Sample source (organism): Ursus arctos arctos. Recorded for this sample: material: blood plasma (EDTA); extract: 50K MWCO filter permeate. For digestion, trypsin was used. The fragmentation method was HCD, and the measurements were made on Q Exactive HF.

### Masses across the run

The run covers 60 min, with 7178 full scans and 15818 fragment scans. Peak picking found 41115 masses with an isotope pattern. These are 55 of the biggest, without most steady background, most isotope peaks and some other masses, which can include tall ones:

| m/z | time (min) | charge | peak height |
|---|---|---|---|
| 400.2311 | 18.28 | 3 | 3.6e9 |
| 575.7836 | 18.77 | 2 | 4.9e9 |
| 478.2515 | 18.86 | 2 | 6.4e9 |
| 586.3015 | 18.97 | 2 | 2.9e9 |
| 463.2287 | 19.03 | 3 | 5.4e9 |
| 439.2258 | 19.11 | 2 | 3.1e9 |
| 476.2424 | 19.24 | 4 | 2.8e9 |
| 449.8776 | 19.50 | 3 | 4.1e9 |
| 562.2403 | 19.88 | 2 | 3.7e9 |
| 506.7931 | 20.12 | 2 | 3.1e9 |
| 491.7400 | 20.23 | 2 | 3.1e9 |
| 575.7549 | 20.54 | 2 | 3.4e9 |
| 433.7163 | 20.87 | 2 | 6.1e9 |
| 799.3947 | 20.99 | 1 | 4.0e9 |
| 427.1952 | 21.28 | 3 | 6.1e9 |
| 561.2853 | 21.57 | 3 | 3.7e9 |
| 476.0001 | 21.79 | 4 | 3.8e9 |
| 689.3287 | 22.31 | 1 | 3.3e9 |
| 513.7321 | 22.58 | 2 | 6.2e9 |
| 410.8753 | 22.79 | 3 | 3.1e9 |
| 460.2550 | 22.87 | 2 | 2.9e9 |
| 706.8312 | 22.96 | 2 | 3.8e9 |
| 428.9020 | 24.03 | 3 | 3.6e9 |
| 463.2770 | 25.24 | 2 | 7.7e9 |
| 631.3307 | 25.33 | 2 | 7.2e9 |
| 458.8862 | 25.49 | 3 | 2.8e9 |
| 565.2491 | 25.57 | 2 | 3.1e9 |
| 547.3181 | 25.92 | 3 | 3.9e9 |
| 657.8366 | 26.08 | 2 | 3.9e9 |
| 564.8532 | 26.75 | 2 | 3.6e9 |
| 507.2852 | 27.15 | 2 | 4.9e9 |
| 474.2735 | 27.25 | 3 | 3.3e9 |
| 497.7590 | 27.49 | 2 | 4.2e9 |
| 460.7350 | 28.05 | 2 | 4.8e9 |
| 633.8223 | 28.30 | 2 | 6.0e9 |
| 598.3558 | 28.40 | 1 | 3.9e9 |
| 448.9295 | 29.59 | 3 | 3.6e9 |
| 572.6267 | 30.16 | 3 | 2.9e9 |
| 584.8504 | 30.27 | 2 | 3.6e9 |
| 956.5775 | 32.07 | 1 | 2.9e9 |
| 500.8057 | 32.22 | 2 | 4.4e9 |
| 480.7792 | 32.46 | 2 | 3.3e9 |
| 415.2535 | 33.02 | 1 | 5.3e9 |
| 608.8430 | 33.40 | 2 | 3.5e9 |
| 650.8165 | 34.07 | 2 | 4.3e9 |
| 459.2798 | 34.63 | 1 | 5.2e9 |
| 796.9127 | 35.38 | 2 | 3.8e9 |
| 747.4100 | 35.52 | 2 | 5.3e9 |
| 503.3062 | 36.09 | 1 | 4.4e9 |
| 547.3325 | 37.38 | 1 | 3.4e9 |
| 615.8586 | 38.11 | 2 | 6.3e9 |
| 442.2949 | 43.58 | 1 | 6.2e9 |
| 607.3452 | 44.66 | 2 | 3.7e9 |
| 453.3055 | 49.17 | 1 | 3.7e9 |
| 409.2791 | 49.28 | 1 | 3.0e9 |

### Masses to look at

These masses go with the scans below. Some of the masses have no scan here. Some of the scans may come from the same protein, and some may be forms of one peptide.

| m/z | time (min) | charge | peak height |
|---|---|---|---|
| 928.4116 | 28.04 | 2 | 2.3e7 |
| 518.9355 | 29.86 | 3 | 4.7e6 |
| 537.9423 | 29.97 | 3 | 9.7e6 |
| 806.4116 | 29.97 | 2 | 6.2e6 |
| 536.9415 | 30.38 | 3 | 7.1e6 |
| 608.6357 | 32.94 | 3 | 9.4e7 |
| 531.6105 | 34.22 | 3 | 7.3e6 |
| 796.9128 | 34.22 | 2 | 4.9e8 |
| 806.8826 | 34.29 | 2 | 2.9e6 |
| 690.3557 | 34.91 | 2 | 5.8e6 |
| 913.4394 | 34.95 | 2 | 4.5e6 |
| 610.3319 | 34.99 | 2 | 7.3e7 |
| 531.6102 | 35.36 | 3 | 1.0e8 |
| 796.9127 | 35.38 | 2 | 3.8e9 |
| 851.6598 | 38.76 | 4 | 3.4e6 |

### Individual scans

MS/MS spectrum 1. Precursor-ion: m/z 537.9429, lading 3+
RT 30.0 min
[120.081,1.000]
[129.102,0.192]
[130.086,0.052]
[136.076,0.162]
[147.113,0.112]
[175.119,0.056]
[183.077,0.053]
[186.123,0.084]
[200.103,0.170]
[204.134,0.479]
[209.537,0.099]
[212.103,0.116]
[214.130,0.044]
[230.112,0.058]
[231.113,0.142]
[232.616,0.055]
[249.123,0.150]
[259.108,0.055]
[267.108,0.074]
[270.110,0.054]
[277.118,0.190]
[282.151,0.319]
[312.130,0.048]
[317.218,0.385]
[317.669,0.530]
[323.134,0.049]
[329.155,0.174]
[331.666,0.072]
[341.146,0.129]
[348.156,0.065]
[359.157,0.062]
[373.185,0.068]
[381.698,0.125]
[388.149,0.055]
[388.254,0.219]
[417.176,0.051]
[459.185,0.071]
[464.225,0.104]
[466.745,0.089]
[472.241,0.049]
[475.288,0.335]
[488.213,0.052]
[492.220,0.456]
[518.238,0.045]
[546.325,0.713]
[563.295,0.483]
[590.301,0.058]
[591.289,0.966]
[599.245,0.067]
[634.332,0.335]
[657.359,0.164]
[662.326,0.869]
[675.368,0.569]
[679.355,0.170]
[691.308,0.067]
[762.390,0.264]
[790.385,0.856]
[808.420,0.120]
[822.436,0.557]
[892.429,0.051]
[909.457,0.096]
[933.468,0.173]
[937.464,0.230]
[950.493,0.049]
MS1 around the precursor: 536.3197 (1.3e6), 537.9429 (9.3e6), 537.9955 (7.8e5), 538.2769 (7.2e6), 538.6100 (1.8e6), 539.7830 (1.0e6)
Peptide matches:
  GRDYVAQFEASALGK | firm
Protein: Apolipoprotein A-I (APOA1, A0A452S0P0, Ursus americanus)
Peak labels: y1 = 147.113; y2 = 204.134; y3 = 317.218; y4 = 388.254; y5 = 475.288; y6 = 546.325; y7 = 675.368; y8 = 822.436; y9 = 950.493; b2 = 214.130; b3 = 329.155; b4 = 492.220; b5 = 591.289; b6 = 662.326; b6++ = 331.666; b7 = 790.385; y1-H2O = 129.102; y1-NH3 = 130.086; y2-H2O = 186.123; y7-H2O = 657.359; y9-NH3 = 933.468; y9-H2O++ = 466.745; b3-NH3 = 312.130; a4 = 464.225; a5 = 563.295; a6 = 634.332; a7 = 762.390; int AQ = 200.103; int ASA-H2O = 212.103; int ASA = 230.112; int FE-CO = 249.123; int FE-H2O = 259.108; int FE = 277.118; int FEA = 348.156; int EASA = 359.157; Imm-F = 120.081; Imm-Y = 136.076

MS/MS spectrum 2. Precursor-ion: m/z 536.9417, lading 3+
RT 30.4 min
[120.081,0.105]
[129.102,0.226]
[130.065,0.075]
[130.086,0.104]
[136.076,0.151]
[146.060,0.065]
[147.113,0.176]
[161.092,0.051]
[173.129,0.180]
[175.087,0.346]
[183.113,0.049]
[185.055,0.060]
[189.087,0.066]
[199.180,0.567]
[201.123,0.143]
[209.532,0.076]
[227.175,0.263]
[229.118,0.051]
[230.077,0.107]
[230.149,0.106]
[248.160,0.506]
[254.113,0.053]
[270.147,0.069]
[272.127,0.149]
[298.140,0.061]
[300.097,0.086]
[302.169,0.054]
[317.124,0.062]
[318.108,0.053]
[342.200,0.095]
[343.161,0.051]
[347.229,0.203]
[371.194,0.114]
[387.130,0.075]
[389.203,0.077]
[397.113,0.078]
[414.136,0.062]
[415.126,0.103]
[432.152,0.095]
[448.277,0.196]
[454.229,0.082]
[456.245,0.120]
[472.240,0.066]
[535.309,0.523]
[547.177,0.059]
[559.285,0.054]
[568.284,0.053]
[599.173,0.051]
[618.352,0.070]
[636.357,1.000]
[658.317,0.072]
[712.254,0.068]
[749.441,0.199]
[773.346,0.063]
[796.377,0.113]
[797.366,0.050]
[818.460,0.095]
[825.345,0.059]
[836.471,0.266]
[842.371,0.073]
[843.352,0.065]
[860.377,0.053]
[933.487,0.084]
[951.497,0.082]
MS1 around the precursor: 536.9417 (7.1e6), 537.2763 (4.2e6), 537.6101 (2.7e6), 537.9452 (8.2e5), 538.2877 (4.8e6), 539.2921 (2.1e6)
Peptide matches:
  LLDNW[+15.9949]DSLTSTVTK | fair
Protein: Apolipoprotein A-I (APOA1, A0A452S0P0, Ursus americanus), if the peptide is right
Peak labels: y1 = 147.113; y2 = 248.160; y3 = 347.229; y4 = 448.277; y5 = 535.309; y6 = 636.357; y7 = 749.441; y8 = 836.471; y9 = 951.497; b2 = 227.175; b3 = 342.200; b4 = 456.245; b5 = 658.317; b6 = 773.346; b7 = 860.377; y1-H2O = 129.102; y1-NH3 = 130.086; y2-H2O = 230.149; y8-H2O = 818.460; y9-H2O = 933.487; y10-H2O++ = 568.284; b7-H2O = 842.371; b7-NH3 = 843.352; a2 = 199.180; int TS-CO = 161.092; int SL-CO = 173.129; int SL-H2O = 183.113; int TS = 189.087; int SL = 201.123; int LD = 229.118; int DN = 230.077; int SLT = 302.169; int NW[+15.9949] = 317.124; int W[+15.9949]D = 318.108; int LDN = 343.161; int SLTS = 389.203; int DNW[+15.9949] = 432.152; int DNW[+15.9949]D = 547.177

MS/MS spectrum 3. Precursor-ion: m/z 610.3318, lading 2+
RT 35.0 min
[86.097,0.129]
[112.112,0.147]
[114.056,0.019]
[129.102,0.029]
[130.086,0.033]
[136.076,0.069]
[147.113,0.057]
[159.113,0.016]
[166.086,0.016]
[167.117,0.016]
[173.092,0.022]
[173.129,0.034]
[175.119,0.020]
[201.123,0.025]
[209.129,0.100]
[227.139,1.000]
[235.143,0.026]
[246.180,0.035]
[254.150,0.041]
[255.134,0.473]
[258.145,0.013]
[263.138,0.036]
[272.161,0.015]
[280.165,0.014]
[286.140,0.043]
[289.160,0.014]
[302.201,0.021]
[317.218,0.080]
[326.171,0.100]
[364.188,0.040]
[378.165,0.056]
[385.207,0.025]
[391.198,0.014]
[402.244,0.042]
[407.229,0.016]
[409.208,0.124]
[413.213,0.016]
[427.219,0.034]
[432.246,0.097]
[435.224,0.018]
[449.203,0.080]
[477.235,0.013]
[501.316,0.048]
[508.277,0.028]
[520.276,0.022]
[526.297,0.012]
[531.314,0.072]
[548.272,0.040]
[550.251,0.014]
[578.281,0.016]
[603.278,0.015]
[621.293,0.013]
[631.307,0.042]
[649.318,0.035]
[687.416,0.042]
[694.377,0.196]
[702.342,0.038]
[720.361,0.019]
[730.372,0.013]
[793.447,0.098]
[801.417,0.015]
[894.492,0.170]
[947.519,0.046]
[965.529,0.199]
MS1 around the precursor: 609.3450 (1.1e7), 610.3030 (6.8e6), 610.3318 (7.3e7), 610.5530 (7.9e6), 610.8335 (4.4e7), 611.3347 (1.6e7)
Peptide matches:
  [+26.0157]-DLATVYVDAVK | fair
Protein: Apolipoprotein A-I (APOA1, A0A452S0P0, Ursus americanus), if the peptide is right
Peak labels: y1 = 147.113; y2 = 246.180; y3 = 317.218; y4 = 432.246; y5 = 531.314; y6 = 694.377; y7 = 793.447; y8 = 894.492; y9 = 965.529; b2 = 255.134; b3 = 326.171; b4 = 427.219; y1-H2O = 129.102; y1-NH3 = 130.086; y9-H2O = 947.519; b4-H2O = 409.208; b5-H2O = 508.277; a1 = 114.056; a2 = 227.139; int AT = 173.092; int TV-CO = 173.129; int TV = 201.123; int VY-CO = 235.143; int ATV-H2O = 254.150; int VY = 263.138; int ATV = 272.161; int VDA = 286.140; int TVY = 364.188; int YVD = 378.165; int VDAV = 385.207; int ATVY = 435.224; int YVDA = 449.203; int VYVD = 477.235; Imm-L/I = 86.097; Imm-Y = 136.076

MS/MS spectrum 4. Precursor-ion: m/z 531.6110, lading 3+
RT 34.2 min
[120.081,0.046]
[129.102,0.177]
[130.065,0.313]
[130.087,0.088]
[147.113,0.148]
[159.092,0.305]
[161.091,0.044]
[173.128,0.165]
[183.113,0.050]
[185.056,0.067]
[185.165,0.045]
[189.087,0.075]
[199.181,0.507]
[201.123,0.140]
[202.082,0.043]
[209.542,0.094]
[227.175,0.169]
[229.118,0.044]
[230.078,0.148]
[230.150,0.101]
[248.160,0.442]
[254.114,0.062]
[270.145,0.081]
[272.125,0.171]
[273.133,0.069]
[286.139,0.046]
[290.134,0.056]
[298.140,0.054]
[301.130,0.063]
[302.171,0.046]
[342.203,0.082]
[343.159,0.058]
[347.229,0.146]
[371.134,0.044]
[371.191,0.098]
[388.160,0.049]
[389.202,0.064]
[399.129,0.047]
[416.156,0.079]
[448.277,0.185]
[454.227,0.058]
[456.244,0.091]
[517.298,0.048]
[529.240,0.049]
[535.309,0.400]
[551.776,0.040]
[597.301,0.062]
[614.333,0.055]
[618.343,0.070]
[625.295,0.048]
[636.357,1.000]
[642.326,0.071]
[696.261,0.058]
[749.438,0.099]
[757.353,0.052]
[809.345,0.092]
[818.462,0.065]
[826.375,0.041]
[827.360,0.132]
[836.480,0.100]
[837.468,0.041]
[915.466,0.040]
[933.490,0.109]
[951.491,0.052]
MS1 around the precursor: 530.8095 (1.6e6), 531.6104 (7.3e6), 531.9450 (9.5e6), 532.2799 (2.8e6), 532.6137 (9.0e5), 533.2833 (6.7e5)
Peptide matches:
  LLDNWDSLTSTVTK | firm
Protein: Apolipoprotein A-I (APOA1, A0A452S0P0, Ursus americanus)
Peak labels: y1 = 147.113; y2 = 248.160; y3 = 347.229; y4 = 448.277; y5 = 535.309; y6 = 636.357; y7 = 749.438; y8 = 836.480; b2 = 227.175; b3 = 342.203; b4 = 456.244; b5 = 642.326; b6 = 757.353; y1-H2O = 129.102; y1-NH3 = 130.087; y2-H2O = 230.150; y5-H2O = 517.298; y6-H2O = 618.343; y8-H2O = 818.462; y9-H2O = 933.490; b5-NH3 = 625.295; b7-H2O = 826.375; b7-NH3 = 827.360; a2 = 199.181; a5 = 614.333; int TS-CO = 161.091; int SL-CO = 173.128; int SL-H2O = 183.113; int TS = 189.087; int SL = 201.123; int DN-CO = 202.082; int LD = 229.118; int DN = 230.078; int TST-H2O = 272.125; int NW-CO = 273.133; int TST = 290.134; int NW = 301.130; int SLT = 302.171; int LDN = 343.159; int SLTS = 389.202; int DNW = 416.156; int LDNW = 529.240; Imm-W = 159.092

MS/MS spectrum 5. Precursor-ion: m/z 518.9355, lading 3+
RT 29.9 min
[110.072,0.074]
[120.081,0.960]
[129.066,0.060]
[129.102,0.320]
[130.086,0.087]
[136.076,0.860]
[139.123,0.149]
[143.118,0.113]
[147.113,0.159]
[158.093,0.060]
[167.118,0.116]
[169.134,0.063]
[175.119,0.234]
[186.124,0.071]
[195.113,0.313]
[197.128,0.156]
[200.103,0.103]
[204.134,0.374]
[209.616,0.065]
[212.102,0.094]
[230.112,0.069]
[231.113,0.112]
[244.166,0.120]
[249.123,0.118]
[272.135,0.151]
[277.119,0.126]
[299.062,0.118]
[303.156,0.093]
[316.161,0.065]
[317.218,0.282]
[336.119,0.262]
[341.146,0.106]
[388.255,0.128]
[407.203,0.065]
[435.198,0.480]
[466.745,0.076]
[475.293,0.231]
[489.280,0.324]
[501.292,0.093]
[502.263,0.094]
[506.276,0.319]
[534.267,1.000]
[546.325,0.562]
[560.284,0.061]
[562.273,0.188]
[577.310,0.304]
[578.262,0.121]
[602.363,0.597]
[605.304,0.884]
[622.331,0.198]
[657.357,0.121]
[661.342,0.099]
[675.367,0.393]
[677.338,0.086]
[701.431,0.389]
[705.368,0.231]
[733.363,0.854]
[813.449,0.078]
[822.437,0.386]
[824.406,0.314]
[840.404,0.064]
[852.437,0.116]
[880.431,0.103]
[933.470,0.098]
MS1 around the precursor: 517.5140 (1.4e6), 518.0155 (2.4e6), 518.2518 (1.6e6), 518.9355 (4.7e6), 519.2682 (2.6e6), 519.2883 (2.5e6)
Compared with scan 1, the neutral mass is about 57.02 Da lighter. Shared peaks include scan 1's y1, y2, y3, y4, y6, y7 and y8. Shifted by that mass, divided by the ion's charge: that scan's b3 to 272.135 (b2 here), b4 to 435.198 (b3 here), b5 to 534.267 (b4 here), b6 to 605.304 (b5 here), b6++ to 303.156 (b5++ here).
Peptide matches:
  RDYVAQFEASALGK | firm
Protein: Apolipoprotein A-I (APOA1, A0A452S0P0, Ursus americanus)
Peak labels: y1 = 147.113; y2 = 204.134; y3 = 317.218; y4 = 388.255; y6 = 546.325; y7 = 675.367; y8 = 822.437; b2 = 272.135; b3 = 435.198; b4 = 534.267; b5 = 605.304; b5++ = 303.156; b6 = 733.363; b7 = 880.431; y1-H2O = 129.102; y1-NH3 = 130.086; y2-H2O = 186.124; y7-H2O = 657.357; y9-NH3 = 933.470; y9-H2O++ = 466.745; y10-H2O++ = 502.263; a3 = 407.203; a4 = 506.276; a5 = 577.310; a6 = 705.368; a7 = 852.437; int AQ = 200.103; int ASA-H2O = 212.102; int ASA = 230.112; int FE-CO = 249.123; int FE = 277.119; Imm-F = 120.081; Imm-Y = 136.076

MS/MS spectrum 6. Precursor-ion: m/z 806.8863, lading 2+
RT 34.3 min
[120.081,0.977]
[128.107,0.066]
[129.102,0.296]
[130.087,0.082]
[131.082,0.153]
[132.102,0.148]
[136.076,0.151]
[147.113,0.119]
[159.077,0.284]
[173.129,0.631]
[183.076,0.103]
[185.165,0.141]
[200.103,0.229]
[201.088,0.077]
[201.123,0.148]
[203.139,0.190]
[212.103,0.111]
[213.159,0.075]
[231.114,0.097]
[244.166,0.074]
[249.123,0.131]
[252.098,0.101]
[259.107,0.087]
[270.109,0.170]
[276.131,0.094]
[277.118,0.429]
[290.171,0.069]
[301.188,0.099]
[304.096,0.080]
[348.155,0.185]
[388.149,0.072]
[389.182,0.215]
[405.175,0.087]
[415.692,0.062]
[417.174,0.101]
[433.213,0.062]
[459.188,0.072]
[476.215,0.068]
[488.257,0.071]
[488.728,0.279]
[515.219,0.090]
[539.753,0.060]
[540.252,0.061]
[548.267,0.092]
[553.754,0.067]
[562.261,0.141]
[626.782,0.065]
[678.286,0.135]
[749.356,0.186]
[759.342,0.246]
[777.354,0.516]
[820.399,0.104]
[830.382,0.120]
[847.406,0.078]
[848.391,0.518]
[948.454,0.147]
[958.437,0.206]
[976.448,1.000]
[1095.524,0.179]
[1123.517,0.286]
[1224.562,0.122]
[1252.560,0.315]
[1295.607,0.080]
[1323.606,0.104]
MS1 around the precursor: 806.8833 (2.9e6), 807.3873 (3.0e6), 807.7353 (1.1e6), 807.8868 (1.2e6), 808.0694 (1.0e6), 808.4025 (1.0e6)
Peptide matches:
  EGGRDYVAQFEASAL | firm
Protein: Apolipoprotein A-I (APOA1, A0A452S0P0, Ursus americanus)
Peak labels: y1 = 132.102; y2 = 203.139; y3 = 290.171; b5 = 515.219; b6 = 678.286; b7 = 777.354; b7++ = 389.182; b8 = 848.391; b9 = 976.448; b9++ = 488.728; b10 = 1123.517; b10++ = 562.261; b11 = 1252.560; b11++ = 626.782; b12 = 1323.606; b7-H2O = 759.342; b8-H2O = 830.382; b8-H2O++ = 415.692; b9-H2O = 958.437; b10-NH3++ = 553.754; a2 = 159.077; a7 = 749.356; a8 = 820.399; a9 = 948.454; a10 = 1095.524; a11 = 1224.562; a12 = 1295.607; int EA-H2O = 183.076; int AQ = 200.103; int EA = 201.088; int FE-CO = 249.123; int FE-H2O = 259.107; int FE = 277.118; int FEA = 348.155; int QFE = 405.175; int AQFE = 476.215; Imm-F = 120.081; Imm-Y = 136.076

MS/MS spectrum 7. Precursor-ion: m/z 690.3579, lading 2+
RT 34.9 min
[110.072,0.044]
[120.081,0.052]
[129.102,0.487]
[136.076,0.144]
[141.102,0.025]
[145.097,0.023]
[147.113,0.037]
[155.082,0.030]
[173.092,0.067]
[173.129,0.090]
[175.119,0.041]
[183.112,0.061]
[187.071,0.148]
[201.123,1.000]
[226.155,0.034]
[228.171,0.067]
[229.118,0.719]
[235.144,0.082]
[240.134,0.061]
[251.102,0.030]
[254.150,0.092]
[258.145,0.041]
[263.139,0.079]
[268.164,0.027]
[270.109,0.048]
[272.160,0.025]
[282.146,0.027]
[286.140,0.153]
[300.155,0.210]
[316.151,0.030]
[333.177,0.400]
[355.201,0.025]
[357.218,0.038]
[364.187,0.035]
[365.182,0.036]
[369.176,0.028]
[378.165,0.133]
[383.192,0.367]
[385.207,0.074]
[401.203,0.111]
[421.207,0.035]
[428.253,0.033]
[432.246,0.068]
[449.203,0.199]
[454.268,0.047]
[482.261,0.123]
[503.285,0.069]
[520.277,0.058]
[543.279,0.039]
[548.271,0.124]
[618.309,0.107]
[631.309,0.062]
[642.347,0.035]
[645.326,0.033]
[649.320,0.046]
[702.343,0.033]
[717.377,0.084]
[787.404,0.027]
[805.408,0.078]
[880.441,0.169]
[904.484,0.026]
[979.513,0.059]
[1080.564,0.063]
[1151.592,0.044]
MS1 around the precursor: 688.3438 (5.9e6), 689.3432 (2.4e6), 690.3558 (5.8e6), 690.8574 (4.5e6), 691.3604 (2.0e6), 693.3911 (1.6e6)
Peptide matches:
  DLATVYVDAVKEG | firm
Protein: Apolipoprotein A-I (APOA1, A0A452S0P0, Ursus americanus)
Peak labels: y3 = 333.177; y4 = 432.246; y5 = 503.285; y6 = 618.309; y7 = 717.377; y8 = 880.441; y9 = 979.513; y10 = 1080.564; y11 = 1151.592; b2 = 229.118; b3 = 300.155; b4 = 401.203; y2-H2O = 187.071; y3-NH3 = 316.151; b3-H2O = 282.146; b4-H2O = 383.192; b5-H2O = 482.261; b6-H2O = 645.326; a2 = 201.123; a3 = 272.160; int AT-CO = 145.097; int AT-H2O = 155.082; int AT = 173.092; int VK = 228.171; int VY-CO = 235.144; int KE-H2O = 240.134; int KE = 258.145; int VY = 263.139; int VDA = 286.140; int TVY = 364.187; int YVD = 378.165; int VDAV = 385.207; int AVKE = 428.253; int YVDA = 449.203; Imm-Y = 136.076

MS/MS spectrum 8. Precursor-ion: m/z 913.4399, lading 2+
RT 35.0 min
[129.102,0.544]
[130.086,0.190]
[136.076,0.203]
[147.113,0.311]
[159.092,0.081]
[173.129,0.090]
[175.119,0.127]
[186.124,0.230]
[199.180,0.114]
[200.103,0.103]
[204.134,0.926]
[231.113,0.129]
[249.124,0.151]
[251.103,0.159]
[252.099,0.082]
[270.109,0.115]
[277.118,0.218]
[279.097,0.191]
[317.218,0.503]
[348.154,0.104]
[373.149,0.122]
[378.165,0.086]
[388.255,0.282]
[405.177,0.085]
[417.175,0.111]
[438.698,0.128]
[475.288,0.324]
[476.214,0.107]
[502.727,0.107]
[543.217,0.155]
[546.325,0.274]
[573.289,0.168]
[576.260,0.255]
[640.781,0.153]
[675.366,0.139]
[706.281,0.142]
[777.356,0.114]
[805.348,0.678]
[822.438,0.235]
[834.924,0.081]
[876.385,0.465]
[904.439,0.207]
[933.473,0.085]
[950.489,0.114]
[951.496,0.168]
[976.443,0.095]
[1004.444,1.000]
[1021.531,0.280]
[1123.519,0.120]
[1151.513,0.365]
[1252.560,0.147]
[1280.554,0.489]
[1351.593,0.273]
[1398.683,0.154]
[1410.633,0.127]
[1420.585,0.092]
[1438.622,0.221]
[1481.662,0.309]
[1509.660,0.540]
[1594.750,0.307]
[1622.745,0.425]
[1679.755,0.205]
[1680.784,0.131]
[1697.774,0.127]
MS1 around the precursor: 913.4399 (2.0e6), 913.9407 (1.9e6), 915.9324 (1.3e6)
Compared with scan 1, the neutral mass is about 214.06 Da heavier. Shared peaks include that scan's y2, y3, y4, y5, y6, y7, y8 and y9. Shifted by that mass, divided by the ion's charge: scan 1's b3 to 543.217 (b5 here), b4 to 706.281 (b6 here), b5 to 805.348 (b7 here), b6 to 876.385 (b8 here), b6++ to 438.698 (b8++ here).
Peptide matches:
  [+27.9949]-EGGRDYVAQFEASALGK | fair
Protein: Apolipoprotein A-I (APOA1, A0A452S0P0, Ursus americanus), if the peptide is right
Peak labels: y1 = 147.113; y2 = 204.134; y3 = 317.218; y4 = 388.255; y5 = 475.288; y6 = 546.325; y7 = 675.366; y8 = 822.438; y9 = 950.489; y10 = 1021.531; y13 = 1398.683; y16++ = 834.924; b5 = 543.217; b6 = 706.281; b7 = 805.348; b8 = 876.385; b8++ = 438.698; b9 = 1004.444; b9++ = 502.727; b10 = 1151.513; b10++ = 576.260; b11 = 1280.554; b11++ = 640.781; b12 = 1351.593; b13 = 1438.622; b14 = 1509.660; b15 = 1622.745; b16 = 1679.755; y1-H2O = 129.102; y1-NH3 = 130.086; y2-H2O = 186.124; y9-NH3 = 933.473; a7 = 777.356; a9 = 976.443; a10 = 1123.519; a11 = 1252.560; a13 = 1410.633; a14 = 1481.662; a15 = 1594.750; precursor-H2O++ = 904.439; int AQ = 200.103; int FE-CO = 249.124; int DY-CO = 251.103; int FE = 277.118; int DY = 279.097; int FEA = 348.154; int DYV = 378.165; int QFE = 405.177; int AQFE = 476.214; Imm-Y = 136.076

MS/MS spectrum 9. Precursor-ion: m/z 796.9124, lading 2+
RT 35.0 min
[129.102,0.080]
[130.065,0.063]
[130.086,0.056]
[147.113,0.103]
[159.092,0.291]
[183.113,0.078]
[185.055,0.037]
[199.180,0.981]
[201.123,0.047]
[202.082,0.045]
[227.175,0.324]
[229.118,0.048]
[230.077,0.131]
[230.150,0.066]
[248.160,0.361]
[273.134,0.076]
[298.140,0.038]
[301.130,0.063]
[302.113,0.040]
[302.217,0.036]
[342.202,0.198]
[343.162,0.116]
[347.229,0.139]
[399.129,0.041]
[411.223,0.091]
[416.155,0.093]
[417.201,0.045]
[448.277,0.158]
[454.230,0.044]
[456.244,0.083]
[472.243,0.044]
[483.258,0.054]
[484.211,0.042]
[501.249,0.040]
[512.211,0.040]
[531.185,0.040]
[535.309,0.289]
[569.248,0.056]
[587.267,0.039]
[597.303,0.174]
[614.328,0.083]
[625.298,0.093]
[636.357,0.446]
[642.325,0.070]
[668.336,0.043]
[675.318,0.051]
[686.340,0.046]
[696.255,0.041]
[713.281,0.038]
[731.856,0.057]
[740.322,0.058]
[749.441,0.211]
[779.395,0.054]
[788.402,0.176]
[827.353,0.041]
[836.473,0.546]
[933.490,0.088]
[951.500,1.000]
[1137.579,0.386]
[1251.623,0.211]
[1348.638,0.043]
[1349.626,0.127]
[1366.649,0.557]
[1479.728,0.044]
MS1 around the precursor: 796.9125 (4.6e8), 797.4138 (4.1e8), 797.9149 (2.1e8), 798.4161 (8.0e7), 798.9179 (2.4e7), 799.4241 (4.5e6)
The same neutral mass as scan 4, at another charge. Recurring here: that scan's y1, y2, y3, y4, y5, y6, y7 and y8.
Peptide matches:
  LLDNWDSLTSTVTK | firm
Protein: Apolipoprotein A-I (APOA1, A0A452S0P0, Ursus americanus)
Peak labels: y1 = 147.113; y2 = 248.160; y3 = 347.229; y4 = 448.277; y5 = 535.309; y6 = 636.357; y7 = 749.441; y8 = 836.473; y9 = 951.500; y10 = 1137.579; y11 = 1251.623; y12 = 1366.649; y13 = 1479.728; b2 = 227.175; b3 = 342.202; b4 = 456.244; b5 = 642.325; y1-H2O = 129.102; y1-NH3 = 130.086; y2-H2O = 230.150; y9-H2O = 933.490; y12-H2O = 1348.638; y12-NH3 = 1349.626; y12-NH3++ = 675.318; y13-NH3++ = 731.856; b5-NH3 = 625.298; b6-NH3 = 740.322; b7-NH3 = 827.353; a2 = 199.180; a5 = 614.328; precursor-NH3++ = 788.402; int SL-H2O = 183.113; int SL = 201.123; int DN-CO = 202.082; int LD = 229.118; int DN = 230.077; int NW-CO = 273.134; int NW = 301.130; int WD = 302.113; int LDN = 343.162; int DNW = 416.155; int DSLT = 417.201; int DNWD = 531.185; Imm-W = 159.092

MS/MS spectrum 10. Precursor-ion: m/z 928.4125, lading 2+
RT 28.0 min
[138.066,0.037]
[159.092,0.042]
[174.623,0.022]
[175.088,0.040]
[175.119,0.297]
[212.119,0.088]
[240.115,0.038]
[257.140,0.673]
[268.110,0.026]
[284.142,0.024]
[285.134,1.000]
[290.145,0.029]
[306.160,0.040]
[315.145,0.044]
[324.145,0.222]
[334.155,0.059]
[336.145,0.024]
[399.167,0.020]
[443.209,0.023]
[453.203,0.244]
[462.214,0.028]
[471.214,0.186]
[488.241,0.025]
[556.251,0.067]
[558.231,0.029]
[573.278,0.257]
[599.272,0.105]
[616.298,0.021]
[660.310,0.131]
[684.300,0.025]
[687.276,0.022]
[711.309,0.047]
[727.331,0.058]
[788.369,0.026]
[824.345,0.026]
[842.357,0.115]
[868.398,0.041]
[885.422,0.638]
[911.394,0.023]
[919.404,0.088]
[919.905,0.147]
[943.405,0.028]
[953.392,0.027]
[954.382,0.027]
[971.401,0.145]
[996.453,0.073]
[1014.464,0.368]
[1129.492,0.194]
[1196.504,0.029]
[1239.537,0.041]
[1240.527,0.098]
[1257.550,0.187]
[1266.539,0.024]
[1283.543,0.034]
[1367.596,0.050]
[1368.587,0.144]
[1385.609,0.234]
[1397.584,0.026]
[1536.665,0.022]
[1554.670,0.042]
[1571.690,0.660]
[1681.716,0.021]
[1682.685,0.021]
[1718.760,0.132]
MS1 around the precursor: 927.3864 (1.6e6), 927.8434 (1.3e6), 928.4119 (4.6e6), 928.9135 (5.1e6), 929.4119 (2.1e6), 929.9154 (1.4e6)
Peptide matches:
  HFWQQDEPQSPWDR | firm
Protein: Apolipoprotein A-I (APOA1, A0A452S0P0, Ursus americanus)
Peak labels: y1 = 175.119; y2 = 290.145; y4 = 573.278; y5 = 660.310; y6 = 788.369; y7 = 885.422; y8 = 1014.464; y9 = 1129.492; y10 = 1257.550; y11 = 1385.609; y12 = 1571.690; y13 = 1718.760; b2 = 285.134; b3 = 471.214; b4 = 599.272; b5 = 727.331; b6 = 842.357; b7 = 971.401; b9 = 1196.504; b10 = 1283.543; b13 = 1681.716; y4-NH3 = 556.251; y7-NH3 = 868.398; y8-H2O = 996.453; y10-H2O = 1239.537; y10-NH3 = 1240.527; y11-H2O = 1367.596; y11-NH3 = 1368.587; y11-H2O++ = 684.300; y12-NH3 = 1554.670; b3-H2O = 453.203; b6-H2O = 824.345; b7-H2O = 953.392; b7-NH3 = 954.382; a2 = 257.140; a7 = 943.405; precursor-H2O++ = 919.404; precursor-NH3++ = 919.905; int PW = 284.142; int FW-CO = 306.160; int WQ = 315.145; int FW = 334.155; int PWD = 399.167; int FWQ = 462.214; int WQQD = 558.231; int PQSPWD = 711.309; Imm-W = 159.092

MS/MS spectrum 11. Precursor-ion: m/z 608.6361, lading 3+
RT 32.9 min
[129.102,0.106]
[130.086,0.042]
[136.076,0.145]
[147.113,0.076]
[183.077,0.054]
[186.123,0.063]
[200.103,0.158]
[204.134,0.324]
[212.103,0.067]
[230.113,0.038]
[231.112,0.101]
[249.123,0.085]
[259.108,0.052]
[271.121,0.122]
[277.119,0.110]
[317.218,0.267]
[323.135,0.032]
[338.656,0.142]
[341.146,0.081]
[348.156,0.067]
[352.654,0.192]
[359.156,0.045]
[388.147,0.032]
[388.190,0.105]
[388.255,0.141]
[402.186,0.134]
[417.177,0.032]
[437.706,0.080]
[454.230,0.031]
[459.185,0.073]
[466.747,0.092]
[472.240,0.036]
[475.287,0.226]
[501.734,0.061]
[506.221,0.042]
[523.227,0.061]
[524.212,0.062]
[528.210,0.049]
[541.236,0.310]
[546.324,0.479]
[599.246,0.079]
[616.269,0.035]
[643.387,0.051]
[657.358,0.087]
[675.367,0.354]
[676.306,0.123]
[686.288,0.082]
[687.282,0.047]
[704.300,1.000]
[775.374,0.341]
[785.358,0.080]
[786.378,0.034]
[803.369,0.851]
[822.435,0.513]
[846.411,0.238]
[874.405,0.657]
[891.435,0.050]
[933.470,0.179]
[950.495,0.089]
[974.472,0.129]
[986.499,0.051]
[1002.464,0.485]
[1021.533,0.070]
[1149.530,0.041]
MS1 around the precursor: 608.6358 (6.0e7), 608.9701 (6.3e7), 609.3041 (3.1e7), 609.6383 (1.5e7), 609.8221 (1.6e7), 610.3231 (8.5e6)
Against scan 1, the neutral mass is about 212.08 Da heavier. Shared peaks include that scan's y2, y3, y4, y5, y6, y7, y8 and y9. Moved by the same mass, divided by the ion's charge: scan 1's b3 to 541.236 (b5 here), b4 to 704.300 (b6 here), b5 to 803.369 (b7 here), b6 to 874.405 (b8 here), b6++ to 437.706 (b8++ here).
Peptide matches:
  [+26.0157]-EGGRDYVAQFEASALGK | fair
Protein: Apolipoprotein A-I (APOA1, A0A452S0P0, Ursus americanus), if the peptide is right
Peak labels: y1 = 147.113; y2 = 204.134; y3 = 317.218; y4 = 388.255; y5 = 475.287; y6 = 546.324; y7 = 675.367; y8 = 822.435; y9 = 950.495; y10 = 1021.533; b5 = 541.236; b5++ = 271.121; b6 = 704.300; b6++ = 352.654; b7 = 803.369; b7++ = 402.186; b8 = 874.405; b8++ = 437.706; b9 = 1002.464; b9++ = 501.734; b10 = 1149.530; y1-H2O = 129.102; y1-NH3 = 130.086; y2-H2O = 186.123; y7-H2O = 657.358; y9-NH3 = 933.470; y9-H2O++ = 466.747; b5-H2O = 523.227; b5-NH3 = 524.212; b6-H2O = 686.288; b7-H2O = 785.358; a6 = 676.306; a7 = 775.374; a8 = 846.411; a9 = 974.472; int AQ = 200.103; int ASA-H2O = 212.103; int ASA = 230.113; int FE-CO = 249.123; int FE-H2O = 259.108; int FE = 277.119; int FEA = 348.156; int EASA = 359.156; Imm-Y = 136.076

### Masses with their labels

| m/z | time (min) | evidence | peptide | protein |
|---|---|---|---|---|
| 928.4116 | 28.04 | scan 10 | HFWQQDEPQSPWDR | APOA1 |
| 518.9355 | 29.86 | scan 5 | RDYVAQFEASALGK | APOA1 |
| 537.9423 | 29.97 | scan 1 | GRDYVAQFEASALGK | APOA1 |
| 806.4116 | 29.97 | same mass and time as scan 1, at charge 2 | GRDYVAQFEASALGK | APOA1 |
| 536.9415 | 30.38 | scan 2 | LLDNW[+15.9949]DSLTSTVTK (uncertain) | APOA1, if the peptide is right |
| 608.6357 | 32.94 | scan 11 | [+26.0157]-EGGRDYVAQFEASALGK (uncertain) | APOA1, if the peptide is right |
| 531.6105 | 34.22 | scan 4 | LLDNWDSLTSTVTK | APOA1 |
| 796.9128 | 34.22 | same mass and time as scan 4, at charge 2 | LLDNWDSLTSTVTK | APOA1 |
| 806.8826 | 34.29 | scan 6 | EGGRDYVAQFEASAL | APOA1 |
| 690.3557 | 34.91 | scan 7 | DLATVYVDAVKEG | APOA1 |
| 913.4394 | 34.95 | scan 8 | [+27.9949]-EGGRDYVAQFEASALGK (uncertain) | APOA1, if the peptide is right |
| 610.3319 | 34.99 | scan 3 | [+26.0157]-DLATVYVDAVK (uncertain) | APOA1, if the peptide is right |
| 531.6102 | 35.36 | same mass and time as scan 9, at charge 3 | LLDNWDSLTSTVTK | APOA1 |
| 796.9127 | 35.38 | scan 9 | LLDNWDSLTSTVTK | APOA1 |
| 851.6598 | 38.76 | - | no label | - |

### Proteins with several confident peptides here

- Scans 1, 4, 5, 6, 7, 9 and 10: 6 peptides of Apolipoprotein A-I (APOA1, A0A452S0P0, Ursus americanus). These scans cover residues 20-33, 36-63 and 69-82 of its 266 residues. Scans 2, 3, 8 and 11 may belong here too.